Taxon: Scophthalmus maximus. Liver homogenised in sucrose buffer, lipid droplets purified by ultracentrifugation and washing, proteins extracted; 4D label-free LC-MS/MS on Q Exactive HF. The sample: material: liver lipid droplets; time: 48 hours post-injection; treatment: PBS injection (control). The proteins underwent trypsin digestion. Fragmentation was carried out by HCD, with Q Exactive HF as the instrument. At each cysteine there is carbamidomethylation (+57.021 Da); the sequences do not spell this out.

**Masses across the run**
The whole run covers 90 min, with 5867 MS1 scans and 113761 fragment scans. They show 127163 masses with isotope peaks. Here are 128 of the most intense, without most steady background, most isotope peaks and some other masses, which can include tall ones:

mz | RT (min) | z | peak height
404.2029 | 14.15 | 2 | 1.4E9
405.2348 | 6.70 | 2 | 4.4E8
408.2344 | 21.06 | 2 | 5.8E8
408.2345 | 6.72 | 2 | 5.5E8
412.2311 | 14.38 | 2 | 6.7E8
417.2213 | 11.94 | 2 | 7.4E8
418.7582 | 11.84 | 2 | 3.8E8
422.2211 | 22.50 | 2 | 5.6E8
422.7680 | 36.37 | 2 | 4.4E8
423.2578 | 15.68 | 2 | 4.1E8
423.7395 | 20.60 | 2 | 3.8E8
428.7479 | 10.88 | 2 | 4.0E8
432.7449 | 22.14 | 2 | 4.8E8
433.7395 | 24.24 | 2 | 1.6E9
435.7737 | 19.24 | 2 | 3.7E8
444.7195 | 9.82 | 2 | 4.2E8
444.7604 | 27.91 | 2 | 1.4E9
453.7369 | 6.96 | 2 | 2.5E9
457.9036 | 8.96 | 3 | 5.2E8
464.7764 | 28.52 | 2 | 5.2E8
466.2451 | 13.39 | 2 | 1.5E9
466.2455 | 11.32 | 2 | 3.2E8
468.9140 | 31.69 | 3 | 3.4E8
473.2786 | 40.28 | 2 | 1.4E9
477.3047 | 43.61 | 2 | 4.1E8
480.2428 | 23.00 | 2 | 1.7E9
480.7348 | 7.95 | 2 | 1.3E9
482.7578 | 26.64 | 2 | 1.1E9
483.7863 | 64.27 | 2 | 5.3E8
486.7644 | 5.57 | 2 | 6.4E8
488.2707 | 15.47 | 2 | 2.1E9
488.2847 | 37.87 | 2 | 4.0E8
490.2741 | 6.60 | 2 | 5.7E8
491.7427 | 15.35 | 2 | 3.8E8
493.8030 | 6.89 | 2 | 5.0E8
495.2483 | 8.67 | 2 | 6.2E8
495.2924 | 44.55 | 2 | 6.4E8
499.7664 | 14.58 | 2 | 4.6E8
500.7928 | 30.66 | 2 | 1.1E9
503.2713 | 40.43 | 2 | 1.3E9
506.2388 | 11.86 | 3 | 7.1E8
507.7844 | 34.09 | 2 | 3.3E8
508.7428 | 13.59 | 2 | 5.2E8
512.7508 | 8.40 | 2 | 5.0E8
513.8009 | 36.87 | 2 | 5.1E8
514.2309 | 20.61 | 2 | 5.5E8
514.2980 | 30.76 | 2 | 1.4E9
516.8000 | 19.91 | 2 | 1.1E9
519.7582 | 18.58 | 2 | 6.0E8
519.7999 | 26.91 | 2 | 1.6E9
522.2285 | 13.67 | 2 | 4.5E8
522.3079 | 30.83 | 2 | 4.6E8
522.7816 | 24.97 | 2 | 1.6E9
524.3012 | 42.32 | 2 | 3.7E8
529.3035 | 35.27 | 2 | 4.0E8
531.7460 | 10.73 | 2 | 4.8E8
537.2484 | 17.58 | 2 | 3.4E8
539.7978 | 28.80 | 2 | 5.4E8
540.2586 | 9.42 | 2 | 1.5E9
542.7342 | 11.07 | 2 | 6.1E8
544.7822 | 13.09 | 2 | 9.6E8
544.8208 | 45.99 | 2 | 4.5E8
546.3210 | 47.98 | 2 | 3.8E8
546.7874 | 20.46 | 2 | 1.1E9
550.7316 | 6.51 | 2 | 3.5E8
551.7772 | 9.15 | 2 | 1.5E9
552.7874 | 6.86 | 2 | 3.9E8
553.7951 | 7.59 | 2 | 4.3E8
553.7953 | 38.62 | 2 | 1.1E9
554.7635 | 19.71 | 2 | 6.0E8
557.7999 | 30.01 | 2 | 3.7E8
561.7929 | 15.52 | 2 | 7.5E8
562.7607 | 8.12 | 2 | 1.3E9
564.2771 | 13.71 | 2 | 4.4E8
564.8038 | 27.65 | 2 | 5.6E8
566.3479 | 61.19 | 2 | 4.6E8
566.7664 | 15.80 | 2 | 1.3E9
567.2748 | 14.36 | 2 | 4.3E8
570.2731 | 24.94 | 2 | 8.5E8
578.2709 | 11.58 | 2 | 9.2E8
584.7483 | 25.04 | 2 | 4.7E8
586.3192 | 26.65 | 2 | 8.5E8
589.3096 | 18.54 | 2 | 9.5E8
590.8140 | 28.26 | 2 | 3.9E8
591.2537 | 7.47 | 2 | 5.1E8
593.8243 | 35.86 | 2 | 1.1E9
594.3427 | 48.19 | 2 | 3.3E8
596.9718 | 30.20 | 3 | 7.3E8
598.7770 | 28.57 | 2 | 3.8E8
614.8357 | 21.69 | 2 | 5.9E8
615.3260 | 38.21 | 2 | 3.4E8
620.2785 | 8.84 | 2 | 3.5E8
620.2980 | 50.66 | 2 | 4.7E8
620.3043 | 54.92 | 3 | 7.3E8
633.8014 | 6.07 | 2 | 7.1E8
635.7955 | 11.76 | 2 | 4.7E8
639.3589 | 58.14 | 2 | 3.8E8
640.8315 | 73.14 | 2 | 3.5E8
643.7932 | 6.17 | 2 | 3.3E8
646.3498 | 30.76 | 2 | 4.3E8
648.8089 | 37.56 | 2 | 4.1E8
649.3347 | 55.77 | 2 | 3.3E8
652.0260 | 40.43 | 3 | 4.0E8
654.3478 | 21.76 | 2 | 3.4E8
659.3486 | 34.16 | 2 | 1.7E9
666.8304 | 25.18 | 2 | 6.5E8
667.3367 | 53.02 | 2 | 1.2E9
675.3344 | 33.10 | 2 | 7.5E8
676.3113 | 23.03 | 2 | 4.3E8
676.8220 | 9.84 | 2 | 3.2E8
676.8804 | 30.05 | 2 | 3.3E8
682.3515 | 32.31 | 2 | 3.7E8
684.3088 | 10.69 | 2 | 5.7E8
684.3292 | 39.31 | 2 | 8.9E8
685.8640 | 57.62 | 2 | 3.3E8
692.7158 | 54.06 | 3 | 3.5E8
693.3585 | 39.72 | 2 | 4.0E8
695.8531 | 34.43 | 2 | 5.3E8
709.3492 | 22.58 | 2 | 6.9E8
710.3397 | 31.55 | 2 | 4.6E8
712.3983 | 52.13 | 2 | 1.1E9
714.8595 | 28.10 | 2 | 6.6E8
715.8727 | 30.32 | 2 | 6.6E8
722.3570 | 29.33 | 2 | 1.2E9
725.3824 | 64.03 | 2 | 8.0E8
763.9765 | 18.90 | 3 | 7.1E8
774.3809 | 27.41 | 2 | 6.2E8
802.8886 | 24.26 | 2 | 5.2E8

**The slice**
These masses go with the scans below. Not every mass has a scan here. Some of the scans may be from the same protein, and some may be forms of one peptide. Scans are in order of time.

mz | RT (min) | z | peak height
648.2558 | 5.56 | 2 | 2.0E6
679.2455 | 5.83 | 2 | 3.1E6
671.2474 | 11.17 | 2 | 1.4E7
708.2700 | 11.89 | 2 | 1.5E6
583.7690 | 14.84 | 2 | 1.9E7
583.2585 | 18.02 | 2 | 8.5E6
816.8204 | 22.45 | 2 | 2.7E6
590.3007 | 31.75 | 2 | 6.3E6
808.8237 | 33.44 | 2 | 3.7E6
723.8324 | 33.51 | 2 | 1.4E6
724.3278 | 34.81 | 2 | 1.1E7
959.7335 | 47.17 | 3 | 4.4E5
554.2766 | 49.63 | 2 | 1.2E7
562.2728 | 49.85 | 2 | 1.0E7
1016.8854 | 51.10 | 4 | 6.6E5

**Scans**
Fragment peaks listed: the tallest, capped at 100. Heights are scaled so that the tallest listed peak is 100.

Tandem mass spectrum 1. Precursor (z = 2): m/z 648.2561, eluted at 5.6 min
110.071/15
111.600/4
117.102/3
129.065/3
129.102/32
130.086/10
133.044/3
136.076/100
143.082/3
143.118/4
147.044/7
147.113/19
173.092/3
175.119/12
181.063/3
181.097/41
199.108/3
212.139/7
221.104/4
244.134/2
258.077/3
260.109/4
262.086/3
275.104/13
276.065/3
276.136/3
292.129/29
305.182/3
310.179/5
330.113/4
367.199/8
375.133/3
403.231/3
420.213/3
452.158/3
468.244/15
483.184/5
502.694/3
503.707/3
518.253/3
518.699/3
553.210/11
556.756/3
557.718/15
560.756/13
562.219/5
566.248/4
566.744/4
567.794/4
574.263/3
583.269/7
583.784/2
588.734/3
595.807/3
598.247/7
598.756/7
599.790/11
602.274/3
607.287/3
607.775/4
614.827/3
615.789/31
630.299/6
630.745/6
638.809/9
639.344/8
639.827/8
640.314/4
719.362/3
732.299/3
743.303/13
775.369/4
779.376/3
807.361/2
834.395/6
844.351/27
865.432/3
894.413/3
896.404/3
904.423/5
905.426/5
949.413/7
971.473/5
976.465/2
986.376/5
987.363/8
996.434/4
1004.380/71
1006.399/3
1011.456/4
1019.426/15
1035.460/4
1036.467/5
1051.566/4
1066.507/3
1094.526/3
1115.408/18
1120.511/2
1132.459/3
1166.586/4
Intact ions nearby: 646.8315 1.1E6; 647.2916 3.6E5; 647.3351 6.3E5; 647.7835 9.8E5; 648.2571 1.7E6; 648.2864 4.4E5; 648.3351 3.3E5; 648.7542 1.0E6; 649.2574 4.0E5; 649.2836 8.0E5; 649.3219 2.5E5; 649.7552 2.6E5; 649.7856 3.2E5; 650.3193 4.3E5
Assigned peaks:
147.113 y1
310.179 y2
367.199 y3
468.244 y4
583.269 y5
743.303 y6
844.351 y7
1004.380 y8
502.694 y8 2+
292.129 b2
452.158 b3
553.210 b4
129.102 y1-H2O
130.086 y1-NH3
566.248 y5-NH3
986.376 y8-H2O
987.363 y8-NH3
1115.408 y9-NH3
557.718 y9-H2O 2+
275.104 b2-NH3
262.086 int CT
276.065 int CD
133.044 C(cam) immonium
136.076 Y immonium
Rank 1: YQCTCDTGYK (99%)
Source protein: Fibrillin-1 (SMAX5B_012734, A0A2U9BBN6)

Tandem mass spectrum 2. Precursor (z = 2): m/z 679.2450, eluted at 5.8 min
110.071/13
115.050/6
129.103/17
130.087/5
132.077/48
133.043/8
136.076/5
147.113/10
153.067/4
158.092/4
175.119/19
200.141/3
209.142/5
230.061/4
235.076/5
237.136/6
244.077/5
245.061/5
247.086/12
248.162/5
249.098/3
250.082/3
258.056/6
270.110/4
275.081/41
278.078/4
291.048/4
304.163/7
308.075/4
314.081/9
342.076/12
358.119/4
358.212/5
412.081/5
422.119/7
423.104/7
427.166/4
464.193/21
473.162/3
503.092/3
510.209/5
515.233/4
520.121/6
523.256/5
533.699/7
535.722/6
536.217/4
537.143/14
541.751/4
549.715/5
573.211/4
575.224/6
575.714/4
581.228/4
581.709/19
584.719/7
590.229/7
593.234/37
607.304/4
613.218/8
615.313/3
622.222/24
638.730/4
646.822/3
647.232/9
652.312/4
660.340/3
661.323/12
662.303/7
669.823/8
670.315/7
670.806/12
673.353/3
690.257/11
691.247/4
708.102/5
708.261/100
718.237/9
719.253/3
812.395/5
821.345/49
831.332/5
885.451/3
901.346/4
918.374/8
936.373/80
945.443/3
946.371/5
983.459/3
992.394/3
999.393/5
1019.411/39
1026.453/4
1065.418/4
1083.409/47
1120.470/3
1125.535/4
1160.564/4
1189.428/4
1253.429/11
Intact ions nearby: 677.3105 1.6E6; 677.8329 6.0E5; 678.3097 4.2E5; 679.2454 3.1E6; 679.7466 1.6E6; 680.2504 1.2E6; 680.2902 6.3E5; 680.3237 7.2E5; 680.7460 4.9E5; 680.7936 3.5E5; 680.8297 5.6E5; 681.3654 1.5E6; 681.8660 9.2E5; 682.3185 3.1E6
Assigned peaks:
175.119 y1
304.163 y2
464.193 y3
593.234 y4
708.261 y5
821.345 y6
936.373 y7
1083.409 y8
622.222 y9 2+
275.081 b2
422.119 b3
537.143 b4
158.092 y1-NH3
575.224 y4-H2O
690.257 y5-H2O
1019.411 y8-CH4SO
533.699 y8-NH3 2+
613.218 y9-H2O 2+
258.056 b2-NH3
358.119 b3-CH4SO
520.121 b4-NH3
247.086 a2
308.075 int CM[Oxidation]
423.104 int CM[Oxidation]D
133.043 C(cam) immonium
Rank 1: NCM[Oxidation]DIDECER (99%)
Source protein: Fibrillin-1 (SMAX5B_012734, A0A2U9BBN6)

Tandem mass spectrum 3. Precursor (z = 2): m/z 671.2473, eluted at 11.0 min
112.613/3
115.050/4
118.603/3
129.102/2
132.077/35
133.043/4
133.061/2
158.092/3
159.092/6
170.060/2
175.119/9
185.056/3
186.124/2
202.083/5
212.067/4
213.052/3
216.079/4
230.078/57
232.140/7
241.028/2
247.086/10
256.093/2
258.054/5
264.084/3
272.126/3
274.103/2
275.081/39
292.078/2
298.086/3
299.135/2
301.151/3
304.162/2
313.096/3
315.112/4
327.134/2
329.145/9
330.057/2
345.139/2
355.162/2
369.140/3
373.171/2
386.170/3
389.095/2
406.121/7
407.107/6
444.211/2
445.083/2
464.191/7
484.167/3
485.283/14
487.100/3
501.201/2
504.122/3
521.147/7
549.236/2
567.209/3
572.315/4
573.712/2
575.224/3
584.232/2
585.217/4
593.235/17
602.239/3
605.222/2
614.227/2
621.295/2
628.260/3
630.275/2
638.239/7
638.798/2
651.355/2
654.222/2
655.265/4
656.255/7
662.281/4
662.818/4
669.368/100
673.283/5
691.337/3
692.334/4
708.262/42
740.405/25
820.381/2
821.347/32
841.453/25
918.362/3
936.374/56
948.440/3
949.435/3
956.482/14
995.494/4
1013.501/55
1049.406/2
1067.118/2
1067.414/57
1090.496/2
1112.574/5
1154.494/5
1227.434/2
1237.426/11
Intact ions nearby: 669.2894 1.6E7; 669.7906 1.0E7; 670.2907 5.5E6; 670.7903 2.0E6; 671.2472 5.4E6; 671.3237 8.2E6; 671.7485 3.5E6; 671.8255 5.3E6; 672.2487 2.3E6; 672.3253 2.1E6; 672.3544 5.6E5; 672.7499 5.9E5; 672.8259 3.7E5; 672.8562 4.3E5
Relative to scan 2, the neutral mass is about 16.00 Da lighter. Shared peaks include scan 2's b2, y1, y2, y3, y4, y5, y6 and y7. Moved by the same mass, divided by the ion's charge: scan 2's b3 to 406.121, b4 to 521.147, y8 to 1067.414, y9 2+ to 614.227.
Assigned peaks:
175.119 y1
304.162 y2
464.191 y3
593.235 y4
708.262 y5
821.347 y6
936.374 y7
1067.414 y8
1227.434 y9
614.227 y9 2+
275.081 b2
406.121 b3
521.147 b4
158.092 y1-NH3
575.224 y4-H2O
918.362 y7-H2O
1049.406 y8-H2O
605.222 y9-H2O 2+
258.054 b2-NH3
389.095 b3-NH3
504.122 b4-NH3
247.086 a2
407.107 int CMD
133.043 C(cam) immonium
Rank 1: NCMDIDECER (99%)
Source protein: Fibrillin-1 (SMAX5B_012734, A0A2U9BBN6)
Likely also present: DNVGDTAPSPGVGR, 2+, precursor 671.33. Ions: b2 230.078, y2 232.140, b3 329.145, b4 386.170, y5 485.283, y6 572.315, b6 602.239, y7 669.368, b7 673.283, y8 740.405, y9 841.453, y10 956.482, y11 1013.501, y12 1112.574

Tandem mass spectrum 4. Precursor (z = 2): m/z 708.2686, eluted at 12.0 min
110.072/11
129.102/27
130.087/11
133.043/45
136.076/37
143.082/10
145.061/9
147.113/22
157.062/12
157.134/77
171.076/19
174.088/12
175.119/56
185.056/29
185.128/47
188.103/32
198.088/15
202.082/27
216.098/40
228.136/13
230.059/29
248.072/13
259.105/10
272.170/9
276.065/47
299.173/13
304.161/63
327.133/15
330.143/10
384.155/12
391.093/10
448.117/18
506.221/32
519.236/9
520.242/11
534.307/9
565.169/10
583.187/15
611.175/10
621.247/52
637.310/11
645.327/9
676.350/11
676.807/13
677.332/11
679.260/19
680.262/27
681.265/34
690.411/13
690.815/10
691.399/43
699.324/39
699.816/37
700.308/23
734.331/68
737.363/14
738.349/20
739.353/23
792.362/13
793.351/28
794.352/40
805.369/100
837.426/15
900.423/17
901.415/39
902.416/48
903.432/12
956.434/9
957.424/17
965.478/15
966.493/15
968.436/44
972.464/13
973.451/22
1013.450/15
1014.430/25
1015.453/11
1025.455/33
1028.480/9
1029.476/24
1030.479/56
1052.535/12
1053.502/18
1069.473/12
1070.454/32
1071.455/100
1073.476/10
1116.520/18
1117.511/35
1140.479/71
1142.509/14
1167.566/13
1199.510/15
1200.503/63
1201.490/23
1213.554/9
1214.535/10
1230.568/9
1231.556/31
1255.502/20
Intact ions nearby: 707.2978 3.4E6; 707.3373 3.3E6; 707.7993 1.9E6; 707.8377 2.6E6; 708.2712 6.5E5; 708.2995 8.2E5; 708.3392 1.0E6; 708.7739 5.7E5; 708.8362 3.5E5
Assigned peaks:
175.119 y1
304.161 y2
506.221 y4
621.247 y5
734.331 y6
805.369 y7
968.436 y8
1025.455 y9
1140.479 y10
1255.502 y11
276.065 b2
391.093 b3
448.117 b4
611.175 b5
133.043 a1
248.072 a2
136.076 Y immonium
Rank 1: CDN[Deamidated]GYALDSDER (90%)
Source protein: Fibrillin-1 (SMAX5B_012734, A0A2U9BBN6)

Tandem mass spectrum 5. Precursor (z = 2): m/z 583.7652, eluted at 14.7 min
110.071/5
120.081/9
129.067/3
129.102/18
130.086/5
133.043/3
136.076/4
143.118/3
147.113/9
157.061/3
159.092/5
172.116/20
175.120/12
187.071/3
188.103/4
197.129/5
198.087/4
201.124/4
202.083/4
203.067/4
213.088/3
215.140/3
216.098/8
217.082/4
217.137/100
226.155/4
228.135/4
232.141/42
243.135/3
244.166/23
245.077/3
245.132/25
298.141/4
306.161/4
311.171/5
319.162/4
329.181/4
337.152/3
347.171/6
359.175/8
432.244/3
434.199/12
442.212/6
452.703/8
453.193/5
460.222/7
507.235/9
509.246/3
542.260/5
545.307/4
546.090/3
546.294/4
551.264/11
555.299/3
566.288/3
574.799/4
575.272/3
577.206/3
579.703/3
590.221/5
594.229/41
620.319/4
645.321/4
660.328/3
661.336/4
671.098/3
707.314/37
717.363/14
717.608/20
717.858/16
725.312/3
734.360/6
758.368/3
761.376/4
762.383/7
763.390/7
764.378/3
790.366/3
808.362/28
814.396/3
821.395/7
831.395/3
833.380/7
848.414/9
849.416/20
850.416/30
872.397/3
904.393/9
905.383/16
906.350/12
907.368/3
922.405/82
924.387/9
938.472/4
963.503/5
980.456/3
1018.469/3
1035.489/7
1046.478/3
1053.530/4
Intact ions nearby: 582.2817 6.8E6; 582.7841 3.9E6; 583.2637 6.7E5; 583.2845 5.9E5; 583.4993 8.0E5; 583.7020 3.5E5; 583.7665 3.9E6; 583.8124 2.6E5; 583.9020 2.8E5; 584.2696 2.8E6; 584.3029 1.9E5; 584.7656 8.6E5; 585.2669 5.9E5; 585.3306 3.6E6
Assigned peaks:
175.120 y1
232.141 y2
347.171 y3
434.199 y4
594.229 y5
707.314 y6
808.362 y7
922.405 y8
1035.489 y9
245.132 b2
359.175 b3
460.222 b4
577.206 y5-NH3
904.393 y8-H2O
905.383 y8-NH3
452.703 y8-H2O 2+
453.193 y8-NH3 2+
1018.469 y9-NH3
509.246 y9-H2O 2+
442.212 b4-H2O
555.299 b5-H2O
217.137 a2
188.103 int NT-CO
197.129 int TL-H2O
198.087 int NT-H2O
203.067 int SN[Deamidated]
215.140 int TL
216.098 int NT
228.135 int IN
311.171 int INT-H2O
329.181 int INT
133.043 C(cam) immonium
Rank 1: MINTLCSN[Deamidated]GR (99%)
Source protein: Fibrillin-1 (SMAX5B_012734, A0A2U9BBN6)

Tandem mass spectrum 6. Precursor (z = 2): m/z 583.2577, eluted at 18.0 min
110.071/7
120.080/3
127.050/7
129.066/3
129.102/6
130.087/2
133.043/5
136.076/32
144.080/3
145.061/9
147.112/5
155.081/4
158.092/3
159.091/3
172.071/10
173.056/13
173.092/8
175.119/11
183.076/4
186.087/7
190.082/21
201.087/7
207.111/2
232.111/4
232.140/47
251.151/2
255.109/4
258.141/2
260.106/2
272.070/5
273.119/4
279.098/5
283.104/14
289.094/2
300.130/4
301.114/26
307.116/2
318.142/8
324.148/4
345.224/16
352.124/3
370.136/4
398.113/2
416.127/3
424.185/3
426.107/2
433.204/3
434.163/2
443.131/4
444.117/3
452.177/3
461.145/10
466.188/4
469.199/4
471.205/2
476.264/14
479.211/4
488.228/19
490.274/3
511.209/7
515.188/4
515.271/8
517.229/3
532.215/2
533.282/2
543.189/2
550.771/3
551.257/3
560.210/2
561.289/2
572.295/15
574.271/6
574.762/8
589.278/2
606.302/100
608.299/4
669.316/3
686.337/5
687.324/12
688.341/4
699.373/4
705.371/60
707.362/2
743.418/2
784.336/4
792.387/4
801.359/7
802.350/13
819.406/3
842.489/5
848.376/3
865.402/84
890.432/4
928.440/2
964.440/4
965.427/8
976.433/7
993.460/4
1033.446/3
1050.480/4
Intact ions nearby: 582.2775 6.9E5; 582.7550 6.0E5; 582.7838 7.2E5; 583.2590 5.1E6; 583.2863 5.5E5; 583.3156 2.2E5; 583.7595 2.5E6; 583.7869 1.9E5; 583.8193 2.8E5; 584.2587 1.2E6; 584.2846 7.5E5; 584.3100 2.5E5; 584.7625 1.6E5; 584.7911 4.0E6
Assigned peaks:
175.119 y1
232.140 y2
345.224 y3
606.302 y5
705.371 y6
865.402 y7
433.204 y7 2+
993.460 y8
1050.480 y9
173.056 b2
301.114 b3
461.145 b4
560.210 b5
158.092 y1-NH3
589.278 y5-NH3
688.341 y6-NH3
848.376 y7-NH3
976.433 y8-NH3
1033.446 y9-NH3
517.229 y9-NH3 2+
283.104 b3-H2O
443.131 b4-H2O
444.117 b4-NH3
543.189 b5-NH3
145.061 a2
273.119 a3
532.215 a5
551.257 prec-CH4SO 2+
186.087 int GQ
232.111 int CV-CO
260.106 int CV
289.094 int QC
133.043 C(cam) immonium
Rank 1: N[Deamidated]GQCVNM[Oxidation]IGR (99%)
Source protein: Fibrillin-1 (SMAX5B_012734, A0A2U9BBN6)

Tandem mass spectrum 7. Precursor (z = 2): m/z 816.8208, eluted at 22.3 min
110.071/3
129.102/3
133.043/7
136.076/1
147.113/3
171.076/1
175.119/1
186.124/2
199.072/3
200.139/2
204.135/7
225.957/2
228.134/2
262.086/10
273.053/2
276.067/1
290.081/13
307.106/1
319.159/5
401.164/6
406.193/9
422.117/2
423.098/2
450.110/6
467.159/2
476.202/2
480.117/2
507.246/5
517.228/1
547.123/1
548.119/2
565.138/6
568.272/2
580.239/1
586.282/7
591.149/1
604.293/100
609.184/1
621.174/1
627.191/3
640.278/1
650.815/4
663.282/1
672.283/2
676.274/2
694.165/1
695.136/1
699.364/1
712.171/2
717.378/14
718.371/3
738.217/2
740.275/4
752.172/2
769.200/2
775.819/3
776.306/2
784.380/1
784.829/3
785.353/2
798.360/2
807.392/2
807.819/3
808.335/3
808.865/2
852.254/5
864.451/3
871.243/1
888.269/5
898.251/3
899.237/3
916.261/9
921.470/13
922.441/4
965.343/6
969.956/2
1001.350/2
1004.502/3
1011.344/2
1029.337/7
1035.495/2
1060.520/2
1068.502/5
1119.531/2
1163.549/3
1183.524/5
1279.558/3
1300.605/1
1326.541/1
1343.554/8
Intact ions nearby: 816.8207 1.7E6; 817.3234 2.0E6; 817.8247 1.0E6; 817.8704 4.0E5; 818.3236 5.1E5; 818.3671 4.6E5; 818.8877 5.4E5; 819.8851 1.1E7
Assigned peaks:
147.113 y1
204.135 y2
319.159 y3
406.193 y4
507.246 y5
604.293 y6
717.378 y7
864.451 y8
921.470 y9
1068.502 y10
1183.524 y11
1343.554 y12
672.283 y12 2+
290.081 b2
450.110 b3
565.138 b4
712.171 b5
769.200 b6
916.261 b7
1029.337 b8
129.102 y1-H2O
186.124 y2-H2O
586.282 y6-H2O
699.364 y7-H2O
1004.502 y10-CH4SO
1119.531 y11-CH4SO
1279.558 y12-CH4SO
1326.541 y12-NH3
663.282 y12-H2O 2+
547.123 b4-H2O
694.165 b5-H2O
898.251 b7-H2O
965.343 b8-CH4SO
1011.344 b8-H2O
133.043 a1
262.086 a2
422.117 a3
888.269 a7
1001.350 a8
807.819 prec-H2O 2+
276.067 int CD
401.164 int PTSD
423.098 int CDM[Oxidation]
467.159 int DM[Oxidation]GF
Rank 1: CECDM[Oxidation]GFIPTSDGK (99%)
Source protein: Fibrillin-1 (SMAX5B_012734, A0A2U9BBN6)

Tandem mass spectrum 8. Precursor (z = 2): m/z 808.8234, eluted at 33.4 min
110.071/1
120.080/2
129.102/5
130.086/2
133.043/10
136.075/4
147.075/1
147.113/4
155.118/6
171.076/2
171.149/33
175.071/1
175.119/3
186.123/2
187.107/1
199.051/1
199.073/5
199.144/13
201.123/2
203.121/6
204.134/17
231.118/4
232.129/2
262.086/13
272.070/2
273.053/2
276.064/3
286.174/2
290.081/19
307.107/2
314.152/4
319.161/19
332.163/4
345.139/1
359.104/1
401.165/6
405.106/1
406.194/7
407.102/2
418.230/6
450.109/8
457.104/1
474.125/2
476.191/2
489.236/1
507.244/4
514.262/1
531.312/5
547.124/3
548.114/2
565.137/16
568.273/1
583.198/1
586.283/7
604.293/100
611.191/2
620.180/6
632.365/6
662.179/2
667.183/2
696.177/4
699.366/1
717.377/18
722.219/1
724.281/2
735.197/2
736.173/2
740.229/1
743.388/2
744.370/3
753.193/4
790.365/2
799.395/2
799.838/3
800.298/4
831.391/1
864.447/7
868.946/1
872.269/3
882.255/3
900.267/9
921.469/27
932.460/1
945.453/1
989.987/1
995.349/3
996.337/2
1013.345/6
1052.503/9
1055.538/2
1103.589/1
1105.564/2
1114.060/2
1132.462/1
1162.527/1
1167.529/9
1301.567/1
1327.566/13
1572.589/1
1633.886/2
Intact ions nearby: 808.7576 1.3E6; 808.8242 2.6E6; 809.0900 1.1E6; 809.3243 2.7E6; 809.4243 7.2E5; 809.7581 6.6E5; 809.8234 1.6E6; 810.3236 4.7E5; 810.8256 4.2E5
Compared with scan 7, this peptide measures about 15.99 Da lighter. Recurring here: that scan's y2, y3, y4, y5, y6, y7, y8 and y9. Shifted by that mass: that scan's b5 to 696.177, b6 to 753.193, b7 to 900.267, b8 to 1013.345, y10 to 1052.503.
Assigned peaks:
147.113 y1
204.134 y2
319.161 y3
406.194 y4
507.244 y5
604.293 y6
717.377 y7
864.447 y8
921.469 y9
1052.503 y10
1167.529 y11
1327.566 y12
290.081 b2
450.109 b3
565.137 b4
696.177 b5
753.193 b6
900.267 b7
1013.345 b8
129.102 y1-H2O
130.086 y1-NH3
186.123 y2-H2O
187.107 y2-NH3
489.236 y5-H2O
586.283 y6-H2O
699.366 y7-H2O
272.070 b2-H2O
547.124 b4-H2O
735.197 b6-H2O
882.255 b7-H2O
995.349 b8-H2O
133.043 a1
262.086 a2
872.269 a7
276.064 int CD
401.165 int PTSD
405.106 int ECD
407.102 int CDM
120.080 F immonium
Rank 1: CECDMGFIPTSDGK (99%)
Source protein: Fibrillin-1 (SMAX5B_012734, A0A2U9BBN6)

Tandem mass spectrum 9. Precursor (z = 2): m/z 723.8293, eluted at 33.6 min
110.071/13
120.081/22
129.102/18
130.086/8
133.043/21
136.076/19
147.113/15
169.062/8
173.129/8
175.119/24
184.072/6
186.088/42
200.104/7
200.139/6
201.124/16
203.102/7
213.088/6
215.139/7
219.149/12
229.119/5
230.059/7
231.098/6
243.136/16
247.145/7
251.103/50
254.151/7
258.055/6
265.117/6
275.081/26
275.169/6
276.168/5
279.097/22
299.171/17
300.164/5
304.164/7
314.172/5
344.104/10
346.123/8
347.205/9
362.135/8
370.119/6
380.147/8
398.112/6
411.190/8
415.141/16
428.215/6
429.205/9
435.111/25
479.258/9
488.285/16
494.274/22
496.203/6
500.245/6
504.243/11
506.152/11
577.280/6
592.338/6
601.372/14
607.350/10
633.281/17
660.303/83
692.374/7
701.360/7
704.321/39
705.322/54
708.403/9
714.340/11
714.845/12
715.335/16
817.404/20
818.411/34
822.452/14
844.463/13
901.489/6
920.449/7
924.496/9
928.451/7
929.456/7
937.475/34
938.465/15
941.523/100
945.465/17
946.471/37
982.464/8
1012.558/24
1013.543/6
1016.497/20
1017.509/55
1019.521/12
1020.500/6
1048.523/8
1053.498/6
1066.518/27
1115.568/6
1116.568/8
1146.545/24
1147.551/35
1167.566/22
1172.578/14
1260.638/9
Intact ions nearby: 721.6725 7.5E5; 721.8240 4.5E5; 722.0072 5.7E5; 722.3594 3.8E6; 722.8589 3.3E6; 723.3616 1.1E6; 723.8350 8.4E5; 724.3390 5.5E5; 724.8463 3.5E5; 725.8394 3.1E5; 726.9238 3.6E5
Assigned peaks:
147.113 y1
488.285 y5
601.372 y6
844.463 y8
941.523 y9
1012.558 y10
1172.578 y11
275.081 b2
435.111 b3
506.152 b4
129.102 y1-H2O
130.086 y1-NH3
924.496 y9-NH3
258.055 b2-NH3
133.043 a1
715.335 prec-NH3 2+
Rank 1: CNCAPGWIGNGLK (90%)
Source protein: Fibrillin-1 (SMAX5B_012734, A0A2U9BBN6)
Likely also present: ANLEAQIAEAEER, 2+, precursor 722.36. Ions: y1 175.119, b2 186.088, b3 299.171, y2 304.164, b4 428.215, y4 504.243, y5 633.281, y6 704.321, y7 817.404, y8 945.465, y9 1016.497

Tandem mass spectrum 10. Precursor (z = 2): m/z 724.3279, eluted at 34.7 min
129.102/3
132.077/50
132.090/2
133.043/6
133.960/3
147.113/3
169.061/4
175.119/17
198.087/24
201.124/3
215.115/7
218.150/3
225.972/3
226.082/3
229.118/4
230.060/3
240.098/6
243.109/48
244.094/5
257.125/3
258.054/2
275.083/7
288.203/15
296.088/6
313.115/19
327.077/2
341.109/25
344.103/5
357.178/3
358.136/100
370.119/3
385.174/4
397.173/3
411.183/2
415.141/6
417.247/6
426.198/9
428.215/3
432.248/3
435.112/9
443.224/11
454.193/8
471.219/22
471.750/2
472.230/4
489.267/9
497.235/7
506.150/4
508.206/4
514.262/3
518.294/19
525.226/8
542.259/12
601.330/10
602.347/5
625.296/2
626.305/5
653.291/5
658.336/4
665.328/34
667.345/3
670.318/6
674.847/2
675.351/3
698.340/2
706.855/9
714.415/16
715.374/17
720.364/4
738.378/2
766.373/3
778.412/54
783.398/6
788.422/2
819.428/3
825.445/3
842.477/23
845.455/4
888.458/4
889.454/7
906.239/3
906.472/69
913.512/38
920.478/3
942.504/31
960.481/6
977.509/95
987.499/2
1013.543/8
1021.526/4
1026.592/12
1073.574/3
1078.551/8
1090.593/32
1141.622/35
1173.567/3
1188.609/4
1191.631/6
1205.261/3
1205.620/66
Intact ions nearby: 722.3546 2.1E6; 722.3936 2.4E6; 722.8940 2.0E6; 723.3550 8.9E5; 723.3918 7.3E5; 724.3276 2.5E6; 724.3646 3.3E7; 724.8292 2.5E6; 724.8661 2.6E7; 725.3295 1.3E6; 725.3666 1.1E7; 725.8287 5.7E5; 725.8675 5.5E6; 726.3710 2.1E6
Relative to scan 9, this peptide measures about 1.00 Da heavier. The peaks in common include scan 9's b2, b3, b4 and y1. Shifted by that mass: that scan's y8 to 845.455, y9 to 942.504, y10 to 1013.543, y11 to 1173.567.
Assigned peaks:
147.113 y1
432.248 y4
489.267 y5
602.347 y6
788.422 y7
845.455 y8
942.504 y9
471.750 y9 2+
1013.543 y10
1173.567 y11
275.083 b2
435.112 b3
506.150 b4
129.102 y1-H2O
258.054 b2-NH3
133.043 a1
Rank 1: CNCAPGWIGN[Deamidated]GLK (85%); alternatively none of these (15%)
Source protein: Fibrillin-1 (SMAX5B_012734, A0A2U9BBN6)

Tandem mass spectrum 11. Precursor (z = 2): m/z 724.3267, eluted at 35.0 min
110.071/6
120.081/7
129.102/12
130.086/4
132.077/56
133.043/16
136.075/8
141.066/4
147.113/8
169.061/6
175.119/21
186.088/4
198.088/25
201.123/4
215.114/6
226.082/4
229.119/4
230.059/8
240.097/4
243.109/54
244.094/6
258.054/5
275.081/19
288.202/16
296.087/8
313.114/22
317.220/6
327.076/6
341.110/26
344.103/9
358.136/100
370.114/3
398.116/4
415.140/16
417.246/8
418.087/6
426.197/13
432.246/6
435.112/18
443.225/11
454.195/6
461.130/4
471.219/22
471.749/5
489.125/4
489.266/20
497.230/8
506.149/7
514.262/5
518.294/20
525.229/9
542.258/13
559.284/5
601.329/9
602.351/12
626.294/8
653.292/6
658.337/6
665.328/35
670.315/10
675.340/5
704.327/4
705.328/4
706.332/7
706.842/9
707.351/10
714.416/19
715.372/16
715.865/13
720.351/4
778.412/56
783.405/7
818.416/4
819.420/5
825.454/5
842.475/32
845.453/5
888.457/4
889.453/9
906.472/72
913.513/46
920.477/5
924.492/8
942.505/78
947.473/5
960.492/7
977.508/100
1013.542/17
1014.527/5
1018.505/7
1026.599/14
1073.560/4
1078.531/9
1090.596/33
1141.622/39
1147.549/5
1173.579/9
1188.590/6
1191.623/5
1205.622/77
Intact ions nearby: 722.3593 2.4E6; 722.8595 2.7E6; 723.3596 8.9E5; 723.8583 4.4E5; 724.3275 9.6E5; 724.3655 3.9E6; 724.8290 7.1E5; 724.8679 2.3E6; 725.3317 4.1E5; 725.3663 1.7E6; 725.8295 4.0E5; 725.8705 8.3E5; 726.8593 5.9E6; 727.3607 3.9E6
The same precursor as scan 10 and at about the same time. Recurring here: that scan's y1, y4, y5, y6, y8, y9, y10 and y11.
Assigned peaks:
147.113 y1
317.220 y3
432.246 y4
489.266 y5
602.351 y6
845.453 y8
942.505 y9
1013.542 y10
1173.579 y11
275.081 b2
435.112 b3
506.149 b4
129.102 y1-H2O
130.086 y1-NH3
258.054 b2-NH3
418.087 b3-NH3
489.125 b4-NH3
133.043 a1
Rank 1: CNCAPGWIGN[Deamidated]GLK (99%)
Source protein: Fibrillin-1 (SMAX5B_012734, A0A2U9BBN6)

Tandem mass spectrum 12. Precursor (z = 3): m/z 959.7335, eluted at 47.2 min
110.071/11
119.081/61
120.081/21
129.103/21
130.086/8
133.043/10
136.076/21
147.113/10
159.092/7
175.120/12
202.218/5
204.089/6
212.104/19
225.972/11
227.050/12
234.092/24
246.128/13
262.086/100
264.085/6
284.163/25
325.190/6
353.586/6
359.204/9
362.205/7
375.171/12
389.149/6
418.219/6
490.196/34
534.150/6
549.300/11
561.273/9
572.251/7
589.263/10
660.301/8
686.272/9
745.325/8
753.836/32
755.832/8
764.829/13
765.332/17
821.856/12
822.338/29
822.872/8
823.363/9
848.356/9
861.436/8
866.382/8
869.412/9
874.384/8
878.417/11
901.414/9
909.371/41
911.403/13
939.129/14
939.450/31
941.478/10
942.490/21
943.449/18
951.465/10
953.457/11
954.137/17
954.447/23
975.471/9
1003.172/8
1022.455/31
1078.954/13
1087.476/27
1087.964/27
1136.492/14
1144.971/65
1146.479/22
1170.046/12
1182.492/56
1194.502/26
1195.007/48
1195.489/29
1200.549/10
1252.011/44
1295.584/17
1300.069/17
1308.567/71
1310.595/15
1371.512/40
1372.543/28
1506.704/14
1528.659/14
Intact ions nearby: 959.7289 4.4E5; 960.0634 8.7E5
Assigned peaks:
147.113 y1
362.205 y3
246.128 y4 2+
765.332 y6
822.338 y7
909.371 y8
1022.455 y9
1182.492 y10
1295.584 y11
753.836 y13 2+
1144.971 y19 2+
1194.502 y20 2+
1252.011 y21 2+
1308.567 y22 2+
262.086 b2
375.171 b3
490.196 b4
589.263 b5
1371.512 b11
129.103 y1-H2O
130.086 y1-NH3
745.325 y13-NH3 2+
234.092 a2
561.273 a5
212.104 int NP
325.190 int LNP
389.149 int CLD
133.043 C(cam) immonium
1195.007 y20 2+ isotope
Rank 1: TCLDVDECELNPNICLSGNCENTK plus a sodium ion in place of a proton (+21.982 Da), site not determined (90%)
Source protein: Fibrillin-1 (SMAX5B_012734, A0A2U9BBN6)

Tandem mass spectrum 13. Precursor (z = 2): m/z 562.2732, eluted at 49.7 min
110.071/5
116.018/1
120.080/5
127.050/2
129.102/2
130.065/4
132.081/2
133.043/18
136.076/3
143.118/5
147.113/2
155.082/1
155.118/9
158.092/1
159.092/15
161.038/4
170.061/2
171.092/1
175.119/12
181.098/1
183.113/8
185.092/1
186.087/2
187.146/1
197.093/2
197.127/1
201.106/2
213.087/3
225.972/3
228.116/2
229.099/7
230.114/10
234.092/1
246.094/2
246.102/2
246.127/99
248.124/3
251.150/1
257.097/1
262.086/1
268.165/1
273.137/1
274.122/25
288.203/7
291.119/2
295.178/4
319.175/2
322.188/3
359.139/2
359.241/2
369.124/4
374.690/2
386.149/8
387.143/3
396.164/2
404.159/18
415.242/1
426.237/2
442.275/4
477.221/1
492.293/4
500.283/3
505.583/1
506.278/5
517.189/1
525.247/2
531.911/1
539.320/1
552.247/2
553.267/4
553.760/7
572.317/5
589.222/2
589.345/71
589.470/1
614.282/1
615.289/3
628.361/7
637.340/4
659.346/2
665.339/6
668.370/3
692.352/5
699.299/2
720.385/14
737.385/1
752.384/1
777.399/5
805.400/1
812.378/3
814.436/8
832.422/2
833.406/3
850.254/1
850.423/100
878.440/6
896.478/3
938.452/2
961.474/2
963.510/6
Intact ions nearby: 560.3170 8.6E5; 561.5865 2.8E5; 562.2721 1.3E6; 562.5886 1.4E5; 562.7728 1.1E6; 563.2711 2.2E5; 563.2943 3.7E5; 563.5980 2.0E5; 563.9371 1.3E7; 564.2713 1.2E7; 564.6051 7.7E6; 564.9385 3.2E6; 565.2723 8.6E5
Assigned peaks:
175.119 y1
322.188 y2
492.293 y4
589.345 y5
295.178 y5 2+
850.423 y7
963.510 y8
274.122 b2
158.092 y1-NH3
572.317 y5-NH3
833.406 y7-NH3
517.189 b4-H2O
133.043 a1
246.127 a2
553.267 prec-H2O 2+
553.760 prec-NH3 2+
155.082 int PG
234.092 int NM[Oxidation]-CO
262.086 int NM[Oxidation]
268.165 int PGL
359.139 int NM[Oxidation]P
120.080 F immonium
Rank 1: CLNM[Oxidation]PGLFR (99%)
Source protein: Fibrillin-1 (SMAX5B_012734, A0A2U9BBN6)

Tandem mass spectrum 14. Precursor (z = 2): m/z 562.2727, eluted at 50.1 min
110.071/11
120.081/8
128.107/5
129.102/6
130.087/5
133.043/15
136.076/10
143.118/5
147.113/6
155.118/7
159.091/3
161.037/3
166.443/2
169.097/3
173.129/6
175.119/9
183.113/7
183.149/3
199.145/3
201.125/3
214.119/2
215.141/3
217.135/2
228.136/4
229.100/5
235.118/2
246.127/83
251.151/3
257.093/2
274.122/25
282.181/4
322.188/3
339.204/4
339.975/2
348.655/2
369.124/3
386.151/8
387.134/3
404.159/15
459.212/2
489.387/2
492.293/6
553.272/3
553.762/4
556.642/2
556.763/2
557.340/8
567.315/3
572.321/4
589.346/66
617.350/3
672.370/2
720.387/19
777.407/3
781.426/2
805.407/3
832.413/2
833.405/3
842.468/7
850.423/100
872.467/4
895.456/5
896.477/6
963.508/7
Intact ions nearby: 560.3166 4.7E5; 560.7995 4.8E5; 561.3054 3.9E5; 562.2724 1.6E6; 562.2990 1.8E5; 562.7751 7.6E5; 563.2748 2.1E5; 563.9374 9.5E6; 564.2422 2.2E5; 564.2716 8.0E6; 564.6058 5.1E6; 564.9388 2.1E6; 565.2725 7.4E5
Same precursor as scan 13 and at about the same time. The peaks in common include that scan's b2, y1, y2, y4, y5, y7 and y8.
Assigned peaks:
175.119 y1
322.188 y2
492.293 y4
589.346 y5
850.423 y7
963.508 y8
274.122 b2
572.321 y5-NH3
833.405 y7-NH3
133.043 a1
246.127 a2
553.272 prec-H2O 2+
553.762 prec-NH3 2+
228.136 int LN
120.081 F immonium
Rank 1: CLNM[Oxidation]PGLFR (99%)
Source protein: Fibrillin-1 (SMAX5B_012734, A0A2U9BBN6)

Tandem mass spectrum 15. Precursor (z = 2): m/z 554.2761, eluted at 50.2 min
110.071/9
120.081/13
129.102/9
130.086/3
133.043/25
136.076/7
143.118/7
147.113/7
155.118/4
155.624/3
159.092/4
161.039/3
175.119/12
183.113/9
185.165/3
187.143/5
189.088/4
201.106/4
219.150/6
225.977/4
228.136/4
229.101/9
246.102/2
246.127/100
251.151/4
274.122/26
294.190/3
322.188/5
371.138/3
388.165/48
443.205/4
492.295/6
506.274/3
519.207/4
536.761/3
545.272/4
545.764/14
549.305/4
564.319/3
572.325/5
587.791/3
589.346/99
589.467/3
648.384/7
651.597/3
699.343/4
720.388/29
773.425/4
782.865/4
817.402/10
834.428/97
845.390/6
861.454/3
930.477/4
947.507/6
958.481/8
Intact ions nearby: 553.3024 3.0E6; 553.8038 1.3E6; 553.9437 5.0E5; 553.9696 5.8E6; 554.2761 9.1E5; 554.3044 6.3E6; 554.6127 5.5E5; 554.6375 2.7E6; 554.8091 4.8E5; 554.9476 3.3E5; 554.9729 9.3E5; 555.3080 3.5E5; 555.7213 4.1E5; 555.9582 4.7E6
Against scan 14, the neutral mass is about 15.99 Da lighter. The peaks in common include that scan's b2, y1, y2, y4 and y5. Moved by the same mass: that scan's y7 to 834.428, y8 to 947.507.
Assigned peaks:
175.119 y1
322.188 y2
492.295 y4
589.346 y5
720.388 y6
834.428 y7
947.507 y8
274.122 b2
388.165 b3
519.207 b4
572.325 y5-NH3
817.402 y7-NH3
930.477 y8-NH3
371.138 b3-NH3
133.043 a1
246.127 a2
545.272 prec-H2O 2+
545.764 prec-NH3 2+
201.106 int MP-CO
228.136 int LN
229.101 int MP
120.081 F immonium
Rank 1: CLNMPGLFR (99%)
Source protein: Fibrillin-1 (SMAX5B_012734, A0A2U9BBN6)

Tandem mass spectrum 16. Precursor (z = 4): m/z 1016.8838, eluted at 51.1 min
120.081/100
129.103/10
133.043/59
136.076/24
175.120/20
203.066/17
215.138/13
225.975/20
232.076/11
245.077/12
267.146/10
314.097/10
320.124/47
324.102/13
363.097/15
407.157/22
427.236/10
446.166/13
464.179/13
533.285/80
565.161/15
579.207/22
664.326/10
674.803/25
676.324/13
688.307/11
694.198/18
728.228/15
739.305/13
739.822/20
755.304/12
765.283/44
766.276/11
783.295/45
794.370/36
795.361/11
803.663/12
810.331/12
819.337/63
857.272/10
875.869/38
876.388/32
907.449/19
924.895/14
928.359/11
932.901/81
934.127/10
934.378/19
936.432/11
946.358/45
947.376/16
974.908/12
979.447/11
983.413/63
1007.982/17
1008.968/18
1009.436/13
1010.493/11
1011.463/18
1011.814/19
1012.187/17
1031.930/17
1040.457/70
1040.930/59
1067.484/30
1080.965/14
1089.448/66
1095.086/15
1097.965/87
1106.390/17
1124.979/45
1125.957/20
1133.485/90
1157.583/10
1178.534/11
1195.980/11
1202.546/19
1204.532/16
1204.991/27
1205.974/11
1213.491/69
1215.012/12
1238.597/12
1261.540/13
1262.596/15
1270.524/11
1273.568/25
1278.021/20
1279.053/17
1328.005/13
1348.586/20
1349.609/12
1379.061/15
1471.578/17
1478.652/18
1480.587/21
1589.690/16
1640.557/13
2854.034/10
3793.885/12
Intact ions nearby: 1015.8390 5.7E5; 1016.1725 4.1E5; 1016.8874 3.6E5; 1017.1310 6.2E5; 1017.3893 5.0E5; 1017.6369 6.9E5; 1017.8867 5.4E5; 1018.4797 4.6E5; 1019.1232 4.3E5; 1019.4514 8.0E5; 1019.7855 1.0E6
Assigned peaks:
175.120 y1
533.285 y5
267.146 y5 2+
794.370 y7
907.449 y8
1067.484 y9
1204.532 y10
1261.540 y11
1348.586 y12
674.803 y12 2+
739.305 y13 2+
819.337 y14 2+
875.869 y15 2+
932.901 y16 2+
983.413 y17 2+
1040.457 y18 2+
1097.965 y19 2+
1133.485 y20 2+
1213.491 y21 2+
1278.021 y22 2+
1379.061 y24 2+
320.124 b3
407.157 b4
464.179 b5
579.207 b6
783.295 b8
946.358 b9
1106.390 b10
810.331 y14-H2O 2+
974.908 y17-NH3 2+
1031.930 y18-NH3 2+
1089.448 y19-NH3 2+
1124.979 y20-NH3 2+
1204.991 y21-NH3 2+
1471.578 y26-NH3 2+
446.166 b5-H2O
765.283 b8-H2O
928.359 b9-H2O
755.304 a8
203.066 int SD
232.076 int CA
245.077 int DE
324.102 int YC
363.097 int CSD
120.081 F immonium
133.043 C(cam) immonium
136.076 Y immonium
Rank 1: DGFSGDGFYCSDSDECADNTNLCESGHCLNM[Oxidation]PGGFR (99%)
Source protein: Fibrillin-1 (SMAX5B_012734, A0A2U9BBN6)

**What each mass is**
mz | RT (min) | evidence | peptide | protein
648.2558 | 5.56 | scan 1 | YQCTCDTGYK | Fibrillin-1 (A0A2U9BBN6)
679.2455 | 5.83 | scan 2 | NCM[Oxidation]DIDECER | Fibrillin-1 (A0A2U9BBN6)
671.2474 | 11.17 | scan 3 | NCMDIDECER | Fibrillin-1 (A0A2U9BBN6)
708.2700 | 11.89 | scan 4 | CDN[Deamidated]GYALDSDER | Fibrillin-1 (A0A2U9BBN6)
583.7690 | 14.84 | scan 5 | MINTLCSN[Deamidated]GR | Fibrillin-1 (A0A2U9BBN6)
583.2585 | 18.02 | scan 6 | N[Deamidated]GQCVNM[Oxidation]IGR | Fibrillin-1 (A0A2U9BBN6)
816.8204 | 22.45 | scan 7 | CECDM[Oxidation]GFIPTSDGK | Fibrillin-1 (A0A2U9BBN6)
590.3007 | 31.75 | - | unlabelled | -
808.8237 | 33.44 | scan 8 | CECDMGFIPTSDGK | Fibrillin-1 (A0A2U9BBN6)
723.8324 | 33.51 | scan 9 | CNCAPGWIGNGLK | Fibrillin-1 (A0A2U9BBN6)
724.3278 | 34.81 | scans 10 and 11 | CNCAPGWIGN[Deamidated]GLK | Fibrillin-1 (A0A2U9BBN6)
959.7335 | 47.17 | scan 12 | TCLDVDECELNPNICLSGNCENTK with a sodium ion in place of a proton (+21.982 Da) (unlocalised) | Fibrillin-1 (A0A2U9BBN6)
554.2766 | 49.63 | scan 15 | CLNMPGLFR | Fibrillin-1 (A0A2U9BBN6)
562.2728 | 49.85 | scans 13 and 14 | CLNM[Oxidation]PGLFR | Fibrillin-1 (A0A2U9BBN6)
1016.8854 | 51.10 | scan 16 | DGFSGDGFYCSDSDECADNTNLCESGHCLNM[Oxidation]PGGFR | Fibrillin-1 (A0A2U9BBN6)

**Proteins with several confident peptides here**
- Scans 1, 2, 3, 4, 5, 6, 7, 8, 9, 10, 11, 12, 13, 14, 15 and 16: 10 peptides of Fibrillin-1 (SMAX5B_012734, A0A2U9BBN6). These scans cover residues 1075-1084, 1096-1107, 1151-1160, 1209-1228, 1318-1341, 1389-1401, 1434-1483 and 1502-1510 of its 2913 residues.